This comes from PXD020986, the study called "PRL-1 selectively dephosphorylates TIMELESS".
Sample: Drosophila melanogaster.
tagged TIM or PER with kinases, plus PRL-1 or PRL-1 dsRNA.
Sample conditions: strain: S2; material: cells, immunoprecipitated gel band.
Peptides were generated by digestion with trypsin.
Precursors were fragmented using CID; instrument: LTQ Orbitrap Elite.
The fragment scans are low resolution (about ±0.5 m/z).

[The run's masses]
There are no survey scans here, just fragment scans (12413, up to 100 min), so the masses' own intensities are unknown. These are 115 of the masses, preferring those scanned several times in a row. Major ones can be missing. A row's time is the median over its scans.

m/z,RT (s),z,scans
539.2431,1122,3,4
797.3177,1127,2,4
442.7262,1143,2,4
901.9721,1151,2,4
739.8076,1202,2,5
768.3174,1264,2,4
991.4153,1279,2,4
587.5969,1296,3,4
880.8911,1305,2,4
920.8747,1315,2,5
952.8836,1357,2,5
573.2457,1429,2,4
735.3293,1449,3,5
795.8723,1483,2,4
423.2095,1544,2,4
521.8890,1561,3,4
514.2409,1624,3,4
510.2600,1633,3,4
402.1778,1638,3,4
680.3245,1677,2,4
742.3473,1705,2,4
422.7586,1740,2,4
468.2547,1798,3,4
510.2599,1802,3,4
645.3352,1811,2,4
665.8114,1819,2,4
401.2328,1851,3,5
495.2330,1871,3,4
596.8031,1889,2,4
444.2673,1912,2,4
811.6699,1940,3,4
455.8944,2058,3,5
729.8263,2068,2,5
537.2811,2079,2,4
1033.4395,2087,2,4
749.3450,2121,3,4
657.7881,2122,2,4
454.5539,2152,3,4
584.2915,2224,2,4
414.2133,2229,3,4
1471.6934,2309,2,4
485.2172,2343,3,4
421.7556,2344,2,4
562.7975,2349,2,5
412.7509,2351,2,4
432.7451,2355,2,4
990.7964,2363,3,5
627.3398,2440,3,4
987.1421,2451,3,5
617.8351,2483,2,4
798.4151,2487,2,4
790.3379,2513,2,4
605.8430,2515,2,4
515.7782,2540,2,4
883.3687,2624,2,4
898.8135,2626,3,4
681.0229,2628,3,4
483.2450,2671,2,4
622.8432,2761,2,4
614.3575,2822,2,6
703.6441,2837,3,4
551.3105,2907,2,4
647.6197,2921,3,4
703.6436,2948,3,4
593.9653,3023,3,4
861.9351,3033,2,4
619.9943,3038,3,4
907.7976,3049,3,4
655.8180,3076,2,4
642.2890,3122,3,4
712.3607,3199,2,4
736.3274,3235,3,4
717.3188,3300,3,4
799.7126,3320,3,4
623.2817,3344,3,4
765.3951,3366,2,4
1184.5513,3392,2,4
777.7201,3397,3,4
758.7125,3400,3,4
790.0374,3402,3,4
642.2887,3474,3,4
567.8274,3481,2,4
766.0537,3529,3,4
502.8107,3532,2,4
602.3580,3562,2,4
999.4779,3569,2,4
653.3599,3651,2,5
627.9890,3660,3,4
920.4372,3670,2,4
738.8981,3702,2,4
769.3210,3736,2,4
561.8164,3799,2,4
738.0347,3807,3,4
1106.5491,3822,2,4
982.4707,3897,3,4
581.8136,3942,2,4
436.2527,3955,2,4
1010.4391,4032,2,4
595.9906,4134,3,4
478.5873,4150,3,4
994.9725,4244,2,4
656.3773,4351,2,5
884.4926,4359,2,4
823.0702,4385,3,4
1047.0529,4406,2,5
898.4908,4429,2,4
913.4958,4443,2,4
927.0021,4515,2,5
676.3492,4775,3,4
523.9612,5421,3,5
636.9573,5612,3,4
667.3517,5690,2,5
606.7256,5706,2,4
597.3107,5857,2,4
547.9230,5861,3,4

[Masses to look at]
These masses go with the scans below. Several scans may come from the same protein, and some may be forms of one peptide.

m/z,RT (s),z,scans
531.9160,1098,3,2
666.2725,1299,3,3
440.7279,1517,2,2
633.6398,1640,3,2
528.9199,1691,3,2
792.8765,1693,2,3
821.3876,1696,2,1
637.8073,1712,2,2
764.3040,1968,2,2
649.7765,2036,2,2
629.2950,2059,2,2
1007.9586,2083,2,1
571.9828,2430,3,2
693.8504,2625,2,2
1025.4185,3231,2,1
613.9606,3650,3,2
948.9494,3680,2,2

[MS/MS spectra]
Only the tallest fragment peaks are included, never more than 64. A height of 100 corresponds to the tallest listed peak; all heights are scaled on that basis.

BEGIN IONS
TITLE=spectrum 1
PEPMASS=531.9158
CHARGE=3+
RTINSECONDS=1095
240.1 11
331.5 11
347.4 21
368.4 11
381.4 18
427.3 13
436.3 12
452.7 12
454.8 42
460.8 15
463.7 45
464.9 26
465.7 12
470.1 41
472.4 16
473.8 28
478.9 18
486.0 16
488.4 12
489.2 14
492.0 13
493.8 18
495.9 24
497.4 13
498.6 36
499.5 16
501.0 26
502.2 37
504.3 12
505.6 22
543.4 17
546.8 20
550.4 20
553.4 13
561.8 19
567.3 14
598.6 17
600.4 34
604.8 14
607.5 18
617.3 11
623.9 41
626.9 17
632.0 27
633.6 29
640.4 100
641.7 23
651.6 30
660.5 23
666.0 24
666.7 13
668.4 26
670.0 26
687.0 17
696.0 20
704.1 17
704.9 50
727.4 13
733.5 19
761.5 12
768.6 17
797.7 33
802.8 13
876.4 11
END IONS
Assigned peaks: 381.4: y3; 463.7: y8(2+) or b9(2+); 470.1: y13(3+); 498.6: y9(2+); 553.4: y5; 598.6: b6 or b12-H2O(2+); 607.5: b12(2+); 640.4: y12(2+); 668.4: y6; 797.7: b8 or y7
Sequence: GEKGEPAKEN(+0.98)GDYAK
Chance of being right: 90%
From: Collagen alpha-1(IV) chain (Col4a1, P08120)

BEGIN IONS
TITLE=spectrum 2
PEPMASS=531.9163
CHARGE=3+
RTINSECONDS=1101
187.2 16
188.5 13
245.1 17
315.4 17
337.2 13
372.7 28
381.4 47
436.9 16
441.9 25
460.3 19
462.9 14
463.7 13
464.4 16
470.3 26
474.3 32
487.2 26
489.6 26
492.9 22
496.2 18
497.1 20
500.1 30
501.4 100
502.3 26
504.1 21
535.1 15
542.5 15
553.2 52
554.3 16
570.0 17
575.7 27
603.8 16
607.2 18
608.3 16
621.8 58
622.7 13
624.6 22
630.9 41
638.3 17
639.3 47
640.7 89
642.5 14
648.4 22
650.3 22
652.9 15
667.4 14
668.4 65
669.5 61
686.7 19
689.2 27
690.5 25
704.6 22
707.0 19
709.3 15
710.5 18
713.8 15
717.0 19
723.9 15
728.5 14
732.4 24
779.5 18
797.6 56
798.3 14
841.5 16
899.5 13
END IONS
The same precursor as scan 1 and at about the same time. Recurring here: that scan's y3, y5, y6 and y12(2+).
Assigned peaks: 187.2: b2; 315.4: b3; 381.4: y3; 501.4: b5; 502.3: b5+i; 553.2: y5; 554.3: y5+i; 640.7: y12(2+); 668.4: y6; 689.2: b13(2+); 704.6: y13(2+); 797.6: b8 or y7
Sequence: GEKGEPAKEN(+0.98)GDYAK
Chance of being right: 95%
From: Collagen alpha-1(IV) chain (Col4a1, P08120)

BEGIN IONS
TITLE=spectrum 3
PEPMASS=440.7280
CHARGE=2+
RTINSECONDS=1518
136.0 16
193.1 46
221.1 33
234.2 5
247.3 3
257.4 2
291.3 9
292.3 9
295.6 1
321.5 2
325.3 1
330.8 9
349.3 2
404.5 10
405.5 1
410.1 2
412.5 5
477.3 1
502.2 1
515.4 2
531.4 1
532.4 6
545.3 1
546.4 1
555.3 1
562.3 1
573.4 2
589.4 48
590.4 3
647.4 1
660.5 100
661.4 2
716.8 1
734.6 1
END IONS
Assigned peaks: 136.0: imm Y; 193.1: a2; 221.1: b2; 234.2: y2; 291.3: y3; 292.3: b3; 330.8: y7(2+); 404.5: y4; 405.5: y4+i; 412.5: y8(2+); 477.3: b5; 515.4: y5-NH3; 532.4: y5; 589.4: y6; 590.4: b6; 647.4: b7; 660.5: y7; 661.4: y7+i
Sequence: GYAGQLGSK
Chance of being right: 99%
From: Collagen alpha-1(IV) chain (Col4a1, P08120)

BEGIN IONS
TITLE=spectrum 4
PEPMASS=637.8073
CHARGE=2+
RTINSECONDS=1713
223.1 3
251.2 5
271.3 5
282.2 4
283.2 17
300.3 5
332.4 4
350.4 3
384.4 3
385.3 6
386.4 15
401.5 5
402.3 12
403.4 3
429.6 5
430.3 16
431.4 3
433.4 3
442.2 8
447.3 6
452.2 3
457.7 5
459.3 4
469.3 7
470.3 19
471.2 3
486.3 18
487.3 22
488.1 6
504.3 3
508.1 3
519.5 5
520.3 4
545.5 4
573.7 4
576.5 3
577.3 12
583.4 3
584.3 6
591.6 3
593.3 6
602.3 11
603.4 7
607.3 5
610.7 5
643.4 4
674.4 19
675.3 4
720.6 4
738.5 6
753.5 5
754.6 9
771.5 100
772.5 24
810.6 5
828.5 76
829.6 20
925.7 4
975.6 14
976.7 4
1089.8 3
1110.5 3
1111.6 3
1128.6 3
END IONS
Assigned peaks: 282.2: b3-H2O; 283.2: b3-NH3; 300.3: b3; 332.4: y3; 386.4: y8(2+); 430.3: b4-NH3; 431.4: b4-NH3+i; 433.4: y4; 447.3: b4; 486.3: b5-H2O; 487.3: b5-NH3; 488.1: b5-NH3+i; 504.3: b5; 520.3: y5; 577.3: y6; 583.4: b6-H2O; 584.3: b6-NH3; 674.4: y7; 675.3: y7+i; 738.5: b8-NH3; 753.5: y8-H2O; 771.5: y8; 772.5: y8+i; 828.5: y9; 829.6: y9+i; 975.6: y10; 976.7: y10+i; 1110.5: b12-H2O; 1111.6: b12-NH3
Sequence: QGNFGPPGSTGQK
Chance of being right: 99%
From: Collagen alpha-1(IV) chain (Col4a1, P08120)

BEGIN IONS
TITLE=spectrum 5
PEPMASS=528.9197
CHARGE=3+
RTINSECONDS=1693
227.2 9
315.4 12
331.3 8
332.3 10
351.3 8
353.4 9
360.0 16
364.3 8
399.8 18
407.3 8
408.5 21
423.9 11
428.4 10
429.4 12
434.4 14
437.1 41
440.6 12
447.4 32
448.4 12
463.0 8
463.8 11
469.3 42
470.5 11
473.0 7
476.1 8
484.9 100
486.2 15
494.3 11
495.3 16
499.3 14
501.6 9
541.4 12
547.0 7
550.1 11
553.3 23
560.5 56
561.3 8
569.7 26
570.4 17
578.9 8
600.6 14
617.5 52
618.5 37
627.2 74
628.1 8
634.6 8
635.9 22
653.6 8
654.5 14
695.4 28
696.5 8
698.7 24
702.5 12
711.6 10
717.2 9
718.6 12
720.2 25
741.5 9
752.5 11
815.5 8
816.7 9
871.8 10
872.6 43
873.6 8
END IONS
Assigned peaks: 332.3: y3; 360.0: y7(2+); 434.4: b9(2+); 447.4: y4; 448.4: y4+i; 469.3: b5; 470.5: b5+i; 484.9: b10(2+); 560.5: y5; 617.5: y6; 627.2: b13(2+) or y13-H2O(2+); 635.9: y13(2+); 695.4: b7; 696.5: b7+i; 718.6: y7; 720.2: b15(2+) or y15-H2O(2+); 752.5: b8
Sequence: KGEPGPEGDTGLDGQK
Chance of being right: 99%
From: Collagen alpha-1(IV) chain (Col4a1, P08120)

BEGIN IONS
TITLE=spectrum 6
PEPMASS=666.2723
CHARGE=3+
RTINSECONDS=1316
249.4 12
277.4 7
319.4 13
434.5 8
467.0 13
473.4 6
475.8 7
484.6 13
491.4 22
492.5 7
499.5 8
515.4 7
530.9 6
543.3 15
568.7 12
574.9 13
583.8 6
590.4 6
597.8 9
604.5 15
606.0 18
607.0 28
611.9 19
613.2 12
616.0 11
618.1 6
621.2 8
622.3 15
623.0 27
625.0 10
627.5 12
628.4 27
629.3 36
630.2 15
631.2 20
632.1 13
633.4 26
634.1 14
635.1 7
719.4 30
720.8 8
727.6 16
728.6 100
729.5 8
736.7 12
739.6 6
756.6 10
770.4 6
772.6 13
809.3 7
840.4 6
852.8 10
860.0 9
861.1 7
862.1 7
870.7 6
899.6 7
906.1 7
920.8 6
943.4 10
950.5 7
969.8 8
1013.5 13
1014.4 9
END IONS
Assigned peaks: -
Sequence: no peptide assigned

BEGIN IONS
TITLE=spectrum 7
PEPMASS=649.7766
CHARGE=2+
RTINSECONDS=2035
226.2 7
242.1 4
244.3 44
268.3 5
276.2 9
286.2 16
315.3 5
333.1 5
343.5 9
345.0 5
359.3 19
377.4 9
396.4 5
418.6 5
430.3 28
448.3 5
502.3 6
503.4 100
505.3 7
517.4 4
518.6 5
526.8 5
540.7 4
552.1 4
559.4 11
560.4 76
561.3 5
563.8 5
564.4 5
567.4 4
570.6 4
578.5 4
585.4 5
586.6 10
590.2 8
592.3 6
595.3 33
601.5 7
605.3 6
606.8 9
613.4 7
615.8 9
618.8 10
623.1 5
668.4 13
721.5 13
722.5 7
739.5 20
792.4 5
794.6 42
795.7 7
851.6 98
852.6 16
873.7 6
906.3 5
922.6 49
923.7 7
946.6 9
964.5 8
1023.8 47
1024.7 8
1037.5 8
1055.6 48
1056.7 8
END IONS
Assigned peaks: 226.2: y2-H2O; 244.3: y2; 276.2: b2; 343.5: y3; 359.3: b3-H2O; 377.4: b3; 430.3: b4-H2O; 448.3: b4; 503.4: y4; 505.3: b5; 560.4: y5; 561.3: y5+i; 668.4: b6; 721.5: b7-H2O; 739.5: b7; 794.6: y7; 795.7: y7+i; 851.6: y8; 852.6: y8+i; 922.6: y9; 923.7: y9+i; 1023.8: y10; 1024.7: y10+i; 1037.5: b10-H2O; 1055.6: b10; 1056.7: b10+i
Sequence: N(+0.98)C(+57.02)TAGYAGC(+57.02)VPK
Chance of being right: 99%
From: Collagen alpha-1(IV) chain (Col4a1, P08120)

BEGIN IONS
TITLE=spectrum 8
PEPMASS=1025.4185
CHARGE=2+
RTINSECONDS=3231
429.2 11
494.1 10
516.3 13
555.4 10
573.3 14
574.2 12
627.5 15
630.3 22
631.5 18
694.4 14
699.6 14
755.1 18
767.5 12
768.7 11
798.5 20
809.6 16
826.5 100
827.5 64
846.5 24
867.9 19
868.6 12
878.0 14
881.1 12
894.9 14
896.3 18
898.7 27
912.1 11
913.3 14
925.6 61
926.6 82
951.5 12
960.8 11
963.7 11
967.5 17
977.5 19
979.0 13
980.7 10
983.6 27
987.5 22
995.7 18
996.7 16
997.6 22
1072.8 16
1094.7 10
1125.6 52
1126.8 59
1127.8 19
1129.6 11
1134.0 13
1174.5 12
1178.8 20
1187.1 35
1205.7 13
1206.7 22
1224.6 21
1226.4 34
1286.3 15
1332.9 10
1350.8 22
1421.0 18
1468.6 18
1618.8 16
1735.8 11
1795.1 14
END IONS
Assigned peaks: -
Sequence: not identified

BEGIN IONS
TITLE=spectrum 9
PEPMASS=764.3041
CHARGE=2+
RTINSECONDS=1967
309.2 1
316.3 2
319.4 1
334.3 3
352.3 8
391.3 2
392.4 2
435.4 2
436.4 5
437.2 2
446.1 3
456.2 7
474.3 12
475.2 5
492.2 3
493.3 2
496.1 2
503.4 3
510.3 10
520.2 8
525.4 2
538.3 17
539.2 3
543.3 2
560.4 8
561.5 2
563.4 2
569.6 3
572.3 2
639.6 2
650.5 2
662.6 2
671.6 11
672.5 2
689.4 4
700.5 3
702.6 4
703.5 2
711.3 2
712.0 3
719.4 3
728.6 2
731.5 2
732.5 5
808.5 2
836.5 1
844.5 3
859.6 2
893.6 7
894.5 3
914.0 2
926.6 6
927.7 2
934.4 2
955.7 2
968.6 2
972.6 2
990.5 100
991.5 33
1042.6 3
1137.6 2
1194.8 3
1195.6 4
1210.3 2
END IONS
Assigned peaks: 316.3: b3-H2O; 334.3: b3; 391.3: b4; 503.4: y5; 510.3: a5; 520.2: b5-H2O; 538.3: b5; 539.2: b5+i; 560.4: y6; 561.5: y6+i; 671.6: y13(2+); 689.4: y7; 893.6: y9; 894.5: y9+i; 972.6: y10-H2O; 990.5: y10; 991.5: y10+i; 1137.6: y11; 1194.8: y12
Sequence: GEM(+15.99)GFPGM(+15.99)EGPSGDK
Chance of being right: 99%
From: Collagen alpha-1(IV) chain (Col4a1, P08120)

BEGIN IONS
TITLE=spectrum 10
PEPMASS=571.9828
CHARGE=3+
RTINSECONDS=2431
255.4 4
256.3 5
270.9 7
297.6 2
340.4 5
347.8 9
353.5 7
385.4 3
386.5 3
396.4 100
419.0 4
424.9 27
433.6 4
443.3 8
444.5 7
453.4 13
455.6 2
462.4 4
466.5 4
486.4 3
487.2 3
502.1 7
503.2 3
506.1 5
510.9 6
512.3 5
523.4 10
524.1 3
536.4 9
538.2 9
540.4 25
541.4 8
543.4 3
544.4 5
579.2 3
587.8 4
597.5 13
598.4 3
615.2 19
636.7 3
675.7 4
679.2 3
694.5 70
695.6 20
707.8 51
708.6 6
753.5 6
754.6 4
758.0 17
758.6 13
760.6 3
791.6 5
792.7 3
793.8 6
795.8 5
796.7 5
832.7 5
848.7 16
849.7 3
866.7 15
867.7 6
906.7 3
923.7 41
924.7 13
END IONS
Assigned peaks: 347.8: y8(2+); 396.4: y9(2+); 424.9: y10(2+) or b10-H2O(2+); 443.3: y5; 462.4: b11(2+); 486.4: b6; 523.4: y6-NH3; 538.2: y12(2+); 540.4: y6; 541.4: y6+i; 597.5: y7; 598.4: y7+i; 615.2: y14(2+); 679.2: y15(2+); 694.5: y8; 695.6: y8+i; 707.8: y16(2+); 753.5: b9; 758.0: y17(2+); 791.6: y9; 792.7: y9+i; 848.7: y10 or b10-H2O; 866.7: b10; 867.7: b10+i; 923.7: b11; 924.7: b11+i
Sequence: AGATGKPGLLGPPGPPGGGR
Chance of being right: 99%
From: Collagen alpha-1(IV) chain (Col4a1, P08120)

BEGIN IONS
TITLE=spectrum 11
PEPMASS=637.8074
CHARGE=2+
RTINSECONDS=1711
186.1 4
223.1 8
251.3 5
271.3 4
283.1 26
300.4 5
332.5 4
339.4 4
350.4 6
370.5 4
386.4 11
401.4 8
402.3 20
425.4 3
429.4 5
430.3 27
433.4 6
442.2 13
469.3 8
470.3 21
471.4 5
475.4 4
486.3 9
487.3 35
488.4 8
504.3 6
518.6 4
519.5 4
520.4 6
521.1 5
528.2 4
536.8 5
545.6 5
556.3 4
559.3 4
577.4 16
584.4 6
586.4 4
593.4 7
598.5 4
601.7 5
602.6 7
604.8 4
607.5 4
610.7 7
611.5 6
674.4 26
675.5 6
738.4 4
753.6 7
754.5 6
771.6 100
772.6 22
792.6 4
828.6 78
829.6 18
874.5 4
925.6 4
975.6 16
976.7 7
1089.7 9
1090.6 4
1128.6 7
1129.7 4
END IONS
The same precursor as scan 4 and at about the same time. Recurring here: scan 4's y4, y5, y6, y7, y8, y8(2+), y9 and y10.
Assigned peaks: 186.1: b2; 283.1: b3-NH3; 300.4: b3; 386.4: y8(2+); 429.4: b4-H2O; 430.3: b4-NH3; 433.4: y4; 486.3: b5-H2O; 487.3: b5-NH3; 504.3: b5; 520.4: y5; 559.3: y6-H2O; 577.4: y6; 584.4: b6-NH3; 674.4: y7; 675.5: y7+i; 738.4: b8-NH3; 771.6: y8; 772.6: y8+i; 828.6: y9; 829.6: y9+i; 975.6: y10; 976.7: y10+i; 1089.7: y11; 1090.6: y11+i; 1128.6: b12
Sequence: QGNFGPPGSTGQK
Chance of being right: 99%
From: Collagen alpha-1(IV) chain (Col4a1, P08120)

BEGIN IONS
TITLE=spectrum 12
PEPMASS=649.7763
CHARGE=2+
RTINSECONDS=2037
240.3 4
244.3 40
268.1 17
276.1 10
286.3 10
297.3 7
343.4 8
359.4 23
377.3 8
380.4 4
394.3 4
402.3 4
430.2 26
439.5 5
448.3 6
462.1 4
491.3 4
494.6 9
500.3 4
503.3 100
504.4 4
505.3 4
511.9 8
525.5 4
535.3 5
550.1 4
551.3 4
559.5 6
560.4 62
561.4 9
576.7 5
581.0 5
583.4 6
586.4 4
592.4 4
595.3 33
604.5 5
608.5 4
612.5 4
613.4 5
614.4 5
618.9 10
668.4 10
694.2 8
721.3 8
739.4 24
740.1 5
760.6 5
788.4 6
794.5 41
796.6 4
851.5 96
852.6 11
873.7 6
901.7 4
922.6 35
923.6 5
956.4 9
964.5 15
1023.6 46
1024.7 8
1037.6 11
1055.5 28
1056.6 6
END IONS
The same precursor as scan 7 and at about the same time. The peaks in common include that scan's y2, y3, y4, y5, y7, y8, y9 and y10.
Assigned peaks: 244.3: y2; 276.1: b2; 343.4: y3; 377.3: b3; 430.2: b4-H2O; 448.3: b4; 503.3: y4; 504.4: y4+i; 505.3: b5; 560.4: y5; 561.4: y5+i; 592.4: y11(2+); 613.4: y6-H2O; 668.4: b6; 721.3: b7-H2O; 739.4: b7; 794.5: y7; 851.5: y8; 852.6: y8+i; 922.6: y9; 923.6: y9+i; 956.4: b9; 1023.6: y10; 1024.7: y10+i; 1037.6: b10-H2O; 1055.5: b10; 1056.6: b10+i
Sequence: N(+0.98)C(+57.02)TAGYAGC(+57.02)VPK
Chance of being right: 99%
From: Collagen alpha-1(IV) chain (Col4a1, P08120)

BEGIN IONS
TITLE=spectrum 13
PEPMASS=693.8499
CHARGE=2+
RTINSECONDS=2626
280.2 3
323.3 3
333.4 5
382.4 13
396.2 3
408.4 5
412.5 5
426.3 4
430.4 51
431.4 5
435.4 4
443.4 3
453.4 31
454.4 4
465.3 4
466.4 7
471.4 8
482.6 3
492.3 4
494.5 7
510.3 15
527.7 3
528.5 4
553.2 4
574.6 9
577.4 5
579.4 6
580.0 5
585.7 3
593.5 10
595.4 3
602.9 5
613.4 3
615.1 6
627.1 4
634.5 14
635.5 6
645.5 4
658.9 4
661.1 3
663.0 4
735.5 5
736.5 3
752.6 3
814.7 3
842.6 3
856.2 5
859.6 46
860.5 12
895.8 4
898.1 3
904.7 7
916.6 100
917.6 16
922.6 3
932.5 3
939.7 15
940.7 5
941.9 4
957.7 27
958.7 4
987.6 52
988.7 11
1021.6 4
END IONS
Assigned peaks: 333.4: y3; 382.4: b5-H2O; 430.4: y4; 431.4: y4+i; 443.4: a6; 453.4: b6-H2O; 471.4: b6; 510.3: b7-H2O; 528.5: b7; 577.4: y5; 634.5: y6; 635.5: y6+i; 735.5: b9-H2O; 842.6: y8-NH3; 859.6: y8; 860.5: y8+i; 916.6: y9; 917.6: y9+i; 939.7: b11-H2O; 957.7: b11; 958.7: b11+i; 987.6: y10; 988.7: y10+i
Sequence: GTAGLAGPQGFPGEK
Chance of being right: 99%
From: Collagen alpha-1(IV) chain (Col4a1, P08120)

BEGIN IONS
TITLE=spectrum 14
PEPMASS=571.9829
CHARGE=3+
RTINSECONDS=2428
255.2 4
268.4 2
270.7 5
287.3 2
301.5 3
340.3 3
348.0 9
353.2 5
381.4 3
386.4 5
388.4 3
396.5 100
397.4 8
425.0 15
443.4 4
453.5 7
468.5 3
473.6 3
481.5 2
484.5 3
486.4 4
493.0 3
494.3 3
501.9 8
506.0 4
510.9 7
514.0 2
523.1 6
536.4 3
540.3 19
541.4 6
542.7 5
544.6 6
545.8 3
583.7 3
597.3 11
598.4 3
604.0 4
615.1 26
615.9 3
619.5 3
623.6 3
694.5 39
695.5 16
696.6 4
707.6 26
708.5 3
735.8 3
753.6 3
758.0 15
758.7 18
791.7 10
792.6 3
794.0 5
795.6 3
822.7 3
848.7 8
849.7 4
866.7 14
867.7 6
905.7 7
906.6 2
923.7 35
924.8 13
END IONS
Same precursor as scan 10 and at about the same time. Recurring here: scan 10's y7, y8, y8(2+), y9, y9(2+), y14(2+), y16(2+) and y17(2+).
Assigned peaks: 348.0: y8(2+); 396.5: y9(2+); 425.0: y10(2+) or b10-H2O(2+); 443.4: y5; 481.5: y11(2+); 486.4: b6; 501.9: b12-H2O(2+); 540.3: y6; 541.4: y6+i; 597.3: y7; 598.4: y7+i; 615.1: y14(2+); 694.5: y8; 695.5: y8+i; 707.6: y16(2+); 753.6: b9; 758.0: y17(2+); 791.7: y9; 792.6: y9+i; 848.7: y10; 849.7: y10+i; 866.7: b10; 867.7: b10+i; 923.7: b11; 924.8: b11+i
Sequence: AGATGKPGLLGPPGPPGGGR
Chance of being right: 99%
From: Collagen alpha-1(IV) chain (Col4a1, P08120)

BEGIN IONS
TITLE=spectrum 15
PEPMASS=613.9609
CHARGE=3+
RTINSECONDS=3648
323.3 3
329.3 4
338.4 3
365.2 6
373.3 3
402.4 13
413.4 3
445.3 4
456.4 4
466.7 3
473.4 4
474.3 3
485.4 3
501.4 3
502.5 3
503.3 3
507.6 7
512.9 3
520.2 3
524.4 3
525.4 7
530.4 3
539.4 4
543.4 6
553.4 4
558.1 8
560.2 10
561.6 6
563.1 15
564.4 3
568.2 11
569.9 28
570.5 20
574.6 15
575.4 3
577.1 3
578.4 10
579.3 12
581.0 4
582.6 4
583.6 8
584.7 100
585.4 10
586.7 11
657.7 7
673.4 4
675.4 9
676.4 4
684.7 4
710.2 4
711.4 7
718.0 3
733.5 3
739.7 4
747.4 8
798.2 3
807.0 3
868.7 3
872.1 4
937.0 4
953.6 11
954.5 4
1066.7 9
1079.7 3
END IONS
Assigned peaks: 402.4: y4; 560.2: y6; 574.6: b10-H2O(2+) or y11-H2O(2+); 675.4: y7 or b6; 953.6: b8; 954.5: b8+i; 1066.7: b9
Sequence: FPIDDSYDIVDSAGVAR
Chance of being right: 99%
From: Collagen alpha-1(IV) chain (Col4a1, P08120)

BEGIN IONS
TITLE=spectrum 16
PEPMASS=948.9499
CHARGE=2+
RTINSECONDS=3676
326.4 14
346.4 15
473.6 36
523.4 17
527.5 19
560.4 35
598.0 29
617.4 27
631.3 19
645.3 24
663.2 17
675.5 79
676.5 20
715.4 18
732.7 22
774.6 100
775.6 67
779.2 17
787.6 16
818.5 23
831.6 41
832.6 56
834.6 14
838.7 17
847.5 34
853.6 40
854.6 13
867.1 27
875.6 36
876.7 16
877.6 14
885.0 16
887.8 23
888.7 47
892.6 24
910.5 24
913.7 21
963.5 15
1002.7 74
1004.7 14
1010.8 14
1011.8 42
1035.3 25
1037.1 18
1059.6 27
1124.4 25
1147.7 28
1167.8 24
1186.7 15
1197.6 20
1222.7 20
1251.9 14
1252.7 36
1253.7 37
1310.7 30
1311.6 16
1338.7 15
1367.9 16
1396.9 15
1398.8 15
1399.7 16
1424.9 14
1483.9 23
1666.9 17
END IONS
Assigned peaks: -
Sequence: no confident match

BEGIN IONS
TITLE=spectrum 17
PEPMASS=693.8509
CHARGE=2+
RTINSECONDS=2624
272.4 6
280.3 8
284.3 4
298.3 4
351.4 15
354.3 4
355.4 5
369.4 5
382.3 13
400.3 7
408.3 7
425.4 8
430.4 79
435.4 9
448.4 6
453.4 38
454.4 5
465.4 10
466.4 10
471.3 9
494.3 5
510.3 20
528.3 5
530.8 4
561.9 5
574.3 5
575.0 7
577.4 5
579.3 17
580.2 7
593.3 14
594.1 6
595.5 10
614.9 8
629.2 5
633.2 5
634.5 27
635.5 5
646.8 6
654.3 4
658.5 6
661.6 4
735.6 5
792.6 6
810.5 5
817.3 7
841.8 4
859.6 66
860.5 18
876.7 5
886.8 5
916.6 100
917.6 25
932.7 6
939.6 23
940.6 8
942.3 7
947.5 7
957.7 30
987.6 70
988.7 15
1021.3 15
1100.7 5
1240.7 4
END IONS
Same precursor as scan 13 and at about the same time. Shared peaks include that scan's b7, b11, y4, y5, y6, y8, y9 and y10.
Assigned peaks: 382.3: b5-H2O; 400.3: b5; 430.4: y4; 453.4: b6-H2O; 471.3: b6; 494.3: y10(2+); 510.3: b7-H2O; 528.3: b7; 577.4: y5; 614.9: y13(2+); 634.5: y6; 635.5: y6+i; 735.6: b9-H2O; 792.6: b10-H2O; 810.5: b10; 859.6: y8; 860.5: y8+i; 916.6: y9; 917.6: y9+i; 939.6: b11-H2O; 957.7: b11; 987.6: y10; 988.7: y10+i; 1100.7: y11; 1240.7: b14
Sequence: GTAGLAGPQGFPGEK
Chance of being right: 99%
From: Collagen alpha-1(IV) chain (Col4a1, P08120)

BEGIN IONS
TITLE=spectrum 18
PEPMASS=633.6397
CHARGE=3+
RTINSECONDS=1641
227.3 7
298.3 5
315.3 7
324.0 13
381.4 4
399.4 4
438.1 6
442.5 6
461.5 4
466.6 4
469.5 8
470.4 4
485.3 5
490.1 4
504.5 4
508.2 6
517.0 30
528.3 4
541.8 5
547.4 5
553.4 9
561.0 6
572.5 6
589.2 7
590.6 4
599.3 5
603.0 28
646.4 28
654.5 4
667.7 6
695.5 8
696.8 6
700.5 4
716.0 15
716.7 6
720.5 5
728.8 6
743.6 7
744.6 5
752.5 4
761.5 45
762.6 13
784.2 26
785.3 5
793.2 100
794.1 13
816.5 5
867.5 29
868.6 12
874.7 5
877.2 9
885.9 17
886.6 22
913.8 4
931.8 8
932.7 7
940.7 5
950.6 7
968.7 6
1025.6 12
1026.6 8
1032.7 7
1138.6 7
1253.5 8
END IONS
Relative to scan 5, the neutral mass is about 314.16 Da heavier. The peaks in common include scan 5's b5, b7 and b8. Moved by the same mass: that scan's y3 to 646.4 (y6 here), y4 to 761.5 (y7 here), y5 to 874.7 (y8 here), y6 to 931.8 (y9 here), y7 to 1032.7 (y10 here).
Assigned peaks: 298.3: b3-NH3; 324.0: y6(2+); 381.4: y7(2+); 461.5: y4; 466.6: y9(2+); 469.5: b5; 517.0: y10(2+); 603.0: y12(2+); 646.4: y6; 667.7: y13(2+); 695.5: b7; 716.0: y14(2+); 743.6: y7-H2O; 752.5: b8; 761.5: y7; 762.6: y7+i; 784.2: b16(2+) or y16-H2O(2+); 793.2: y16(2+); 867.5: b9; 868.6: b9+i; 874.7: y8; 877.2: b18(2+) or y18-H2O(2+); 885.9: y18(2+); 931.8: y9; 968.7: b10; 1025.6: b11; 1026.6: b11+i; 1032.7: y10; 1138.6: b12
Sequence: KGEPGPEGDTGLDGQKGEK
Chance of being right: 99%
From: Collagen alpha-1(IV) chain (Col4a1, P08120)

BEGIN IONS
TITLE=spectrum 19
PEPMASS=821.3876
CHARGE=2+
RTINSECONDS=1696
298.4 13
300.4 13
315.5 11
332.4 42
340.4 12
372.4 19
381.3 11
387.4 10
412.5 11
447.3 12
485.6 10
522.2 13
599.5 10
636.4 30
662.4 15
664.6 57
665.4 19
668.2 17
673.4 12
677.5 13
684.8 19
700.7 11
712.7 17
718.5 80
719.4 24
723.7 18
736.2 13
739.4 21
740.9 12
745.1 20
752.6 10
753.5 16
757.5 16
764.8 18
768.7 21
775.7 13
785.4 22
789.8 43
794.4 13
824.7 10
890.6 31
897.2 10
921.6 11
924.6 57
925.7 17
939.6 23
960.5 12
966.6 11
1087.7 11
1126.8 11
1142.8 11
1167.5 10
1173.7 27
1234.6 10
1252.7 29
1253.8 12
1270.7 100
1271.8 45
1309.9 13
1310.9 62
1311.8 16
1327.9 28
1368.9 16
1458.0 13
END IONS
Assigned peaks: 298.4: b3-NH3; 315.5: b3; 332.4: y3; 447.3: y4; 599.5: y6-H2O; 664.6: y13(2+); 718.5: y7; 719.4: y7+i; 752.6: b7; 757.5: y15(2+); 890.6: y9; 924.6: b9; 925.7: b9+i; 1173.7: y11; 1310.9: b13; 1311.8: b13+i
Sequence: KGEPGPE(+57.02)GDTGLDGQK
Chance of being right: 30%
Other candidates: KGE(+57.02)PGPEGDTGLDGQK [25%]; KGEPGPEGD(+57.02)TGLDGQK [10%]
Positional isomers that this scan does not fully resolve.
From: Collagen alpha-1(IV) chain (Col4a1, P08120), if the peptide is right

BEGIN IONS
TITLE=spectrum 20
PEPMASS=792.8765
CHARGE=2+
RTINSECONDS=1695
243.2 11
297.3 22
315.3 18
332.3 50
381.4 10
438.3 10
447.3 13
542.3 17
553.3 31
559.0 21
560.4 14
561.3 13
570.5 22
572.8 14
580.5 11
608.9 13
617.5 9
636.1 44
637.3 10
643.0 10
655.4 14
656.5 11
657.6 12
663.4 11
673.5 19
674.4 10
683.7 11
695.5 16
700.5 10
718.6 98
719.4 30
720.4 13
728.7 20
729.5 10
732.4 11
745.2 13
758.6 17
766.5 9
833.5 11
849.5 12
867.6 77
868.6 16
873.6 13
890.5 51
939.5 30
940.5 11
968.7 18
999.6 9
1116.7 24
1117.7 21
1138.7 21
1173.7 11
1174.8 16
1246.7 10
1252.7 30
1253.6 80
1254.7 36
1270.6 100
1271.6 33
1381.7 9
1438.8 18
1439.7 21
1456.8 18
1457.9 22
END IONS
Same neutral mass as scan 5, in a different charge state and at about the same time. The peaks in common include that scan's b7, y3, y4, y5, y6, y7 and y13(2+).
Assigned peaks: 297.3: b3-H2O; 315.3: b3; 332.3: y3; 447.3: y4; 559.0: y11(2+); 560.4: y5; 617.5: y6; 636.1: y13(2+); 695.5: b7; 700.5: y7-H2O or y14(2+); 718.6: y7; 719.4: y7+i; 833.5: y8; 849.5: b9-H2O; 867.6: b9; 868.6: b9+i; 890.5: y9; 968.7: b10; 1116.7: y11; 1138.7: b12; 1173.7: y12; 1253.6: b13; 1254.7: b13+i; 1270.6: y13; 1271.6: y13+i; 1381.7: y14-H2O; 1438.8: b15; 1439.7: y15-NH3; 1456.8: y15
Sequence: KGEPGPEGDTGLDGQK
Chance of being right: 99%
From: Collagen alpha-1(IV) chain (Col4a1, P08120)

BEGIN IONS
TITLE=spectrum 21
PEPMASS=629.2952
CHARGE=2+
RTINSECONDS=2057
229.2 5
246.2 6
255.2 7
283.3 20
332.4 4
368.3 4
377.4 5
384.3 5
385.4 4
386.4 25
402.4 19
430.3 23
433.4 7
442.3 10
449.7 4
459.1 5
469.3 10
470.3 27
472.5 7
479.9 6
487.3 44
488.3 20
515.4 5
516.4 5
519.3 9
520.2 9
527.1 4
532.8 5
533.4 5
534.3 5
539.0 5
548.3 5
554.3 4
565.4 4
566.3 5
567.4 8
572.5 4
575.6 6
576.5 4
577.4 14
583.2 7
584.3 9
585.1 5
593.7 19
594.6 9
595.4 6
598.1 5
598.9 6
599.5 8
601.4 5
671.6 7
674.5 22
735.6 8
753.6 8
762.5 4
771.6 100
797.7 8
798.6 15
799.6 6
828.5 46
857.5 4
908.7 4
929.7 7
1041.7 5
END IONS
Relative to scan 4, the neutral mass is about 17.02 Da lighter. Shared peaks include that scan's y3, y4, y5, y6, y7, y8, y8(2+) and y9. Shifted by that mass: that scan's b3 to 283.3, b4 to 430.3, b5 to 487.3.
Assigned peaks: 255.2: a3; 283.3: b3; 332.4: y3; 386.4: y8(2+); 402.4: a4; 430.3: b4; 433.4: y4; 469.3: b5-H2O; 470.3: b5-NH3; 487.3: b5; 488.3: b5+i; 520.2: y5; 566.3: b6-H2O; 567.4: b6-NH3; 577.4: y6; 584.3: b6; 585.1: b6+i; 674.5: y7; 753.6: y8-H2O; 771.6: y8; 828.5: y9
Sequence: (-17.03)-QGNFGPPGSTGQK
Chance of being right: 99%
From: Collagen alpha-1(IV) chain (Col4a1, P08120)

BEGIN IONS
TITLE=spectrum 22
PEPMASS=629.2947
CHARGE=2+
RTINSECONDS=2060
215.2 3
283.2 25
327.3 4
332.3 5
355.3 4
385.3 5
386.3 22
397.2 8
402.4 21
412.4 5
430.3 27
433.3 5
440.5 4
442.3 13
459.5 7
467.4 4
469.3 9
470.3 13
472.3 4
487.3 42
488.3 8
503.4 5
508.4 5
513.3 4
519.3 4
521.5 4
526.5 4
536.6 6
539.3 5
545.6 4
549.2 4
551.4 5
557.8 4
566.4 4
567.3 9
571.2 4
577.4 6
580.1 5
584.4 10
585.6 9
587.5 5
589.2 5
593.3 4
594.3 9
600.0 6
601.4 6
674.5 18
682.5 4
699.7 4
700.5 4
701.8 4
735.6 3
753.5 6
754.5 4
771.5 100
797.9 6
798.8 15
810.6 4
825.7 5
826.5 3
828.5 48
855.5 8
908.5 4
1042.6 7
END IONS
Same precursor as scan 21 and at about the same time. Recurring here: scan 21's b6, y3, y4, y6, y7, y8, y8(2+) and y9.
Assigned peaks: 283.2: b3; 332.3: y3; 386.3: y8(2+); 402.4: a4; 412.4: b4-H2O; 430.3: b4; 433.3: y4; 469.3: b5-H2O; 470.3: b5-NH3; 487.3: b5; 503.4: y5-NH3; 566.4: b6-H2O; 567.3: b6-NH3; 577.4: y6; 584.4: b6; 674.5: y7; 753.5: y8-H2O; 771.5: y8; 810.6: y9-H2O; 828.5: y9; 908.5: b10-H2O
Sequence: (-17.03)-QGNFGPPGSTGQK
Chance of being right: 99%
From: Collagen alpha-1(IV) chain (Col4a1, P08120)

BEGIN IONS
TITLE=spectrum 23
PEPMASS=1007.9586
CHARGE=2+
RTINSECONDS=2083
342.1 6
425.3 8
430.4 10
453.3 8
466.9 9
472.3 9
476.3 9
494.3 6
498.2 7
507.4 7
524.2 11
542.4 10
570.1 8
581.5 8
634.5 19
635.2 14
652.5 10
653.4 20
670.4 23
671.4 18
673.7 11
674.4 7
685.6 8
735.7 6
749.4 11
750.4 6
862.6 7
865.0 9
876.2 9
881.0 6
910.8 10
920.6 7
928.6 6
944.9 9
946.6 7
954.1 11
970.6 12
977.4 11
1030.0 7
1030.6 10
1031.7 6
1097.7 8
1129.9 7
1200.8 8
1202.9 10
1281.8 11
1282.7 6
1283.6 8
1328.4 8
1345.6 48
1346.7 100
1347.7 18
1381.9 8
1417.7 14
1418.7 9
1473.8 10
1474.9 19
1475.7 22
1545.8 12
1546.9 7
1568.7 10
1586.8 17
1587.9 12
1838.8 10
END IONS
Assigned peaks: 425.3: a4; 453.3: b4; 524.2: b5; 581.5: b6; 653.4: y6-H2O; 674.4: y12(2+); 1417.7: y13-NH3; 1418.7: y13-NH3+i; 1475.7: b14; 1545.8: y15-NH3; 1546.9: y15-NH3+i; 1586.8: b15-NH3; 1587.9: b15-NH3+i
Sequence: SHLDAGSIEDFGDMQPPAK
Chance of being right: 65%
From: RE05370p (galene, Q6NR05), if the peptide is right

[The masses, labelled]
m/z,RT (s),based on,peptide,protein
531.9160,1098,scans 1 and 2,GEKGEPAKEN(+0.98)GDYAK,Col4a1
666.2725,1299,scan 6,unknown,-
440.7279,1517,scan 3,GYAGQLGSK,Col4a1
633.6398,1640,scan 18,KGEPGPEGDTGLDGQKGEK,Col4a1
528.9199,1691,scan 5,KGEPGPEGDTGLDGQK,Col4a1
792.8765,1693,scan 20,KGEPGPEGDTGLDGQK,Col4a1
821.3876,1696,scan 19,KGEPGPE(+57.02)GDTGLDGQK (only a guess),"Col4a1, if the peptide is right"
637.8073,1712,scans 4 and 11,QGNFGPPGSTGQK,Col4a1
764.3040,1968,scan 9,GEM(+15.99)GFPGM(+15.99)EGPSGDK,Col4a1
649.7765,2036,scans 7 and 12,N(+0.98)C(+57.02)TAGYAGC(+57.02)VPK,Col4a1
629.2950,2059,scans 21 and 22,(-17.03)-QGNFGPPGSTGQK,Col4a1
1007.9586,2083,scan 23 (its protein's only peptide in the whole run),SHLDAGSIEDFGDMQPPAK (uncertain),"galene, if the peptide is right (rests on one peptide)"
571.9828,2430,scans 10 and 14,AGATGKPGLLGPPGPPGGGR,Col4a1
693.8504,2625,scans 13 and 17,GTAGLAGPQGFPGEK,Col4a1
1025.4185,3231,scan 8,unknown,-
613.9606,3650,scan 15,FPIDDSYDIVDSAGVAR,Col4a1
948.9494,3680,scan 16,unknown,-

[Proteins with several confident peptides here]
- Scans 1, 2, 3, 4, 5, 7, 9, 10, 11, 12, 13, 14, 15, 17, 18, 20, 21 and 22: 10 peptides of Collagen alpha-1(IV) chain (Col4a1, P08120). These scans cover residues 49-65, 72-83, 104-118, 188-211, 221-235, 312-330, 342-354 and 378-397 of its 1779 residues. Scan 19 may belong here too.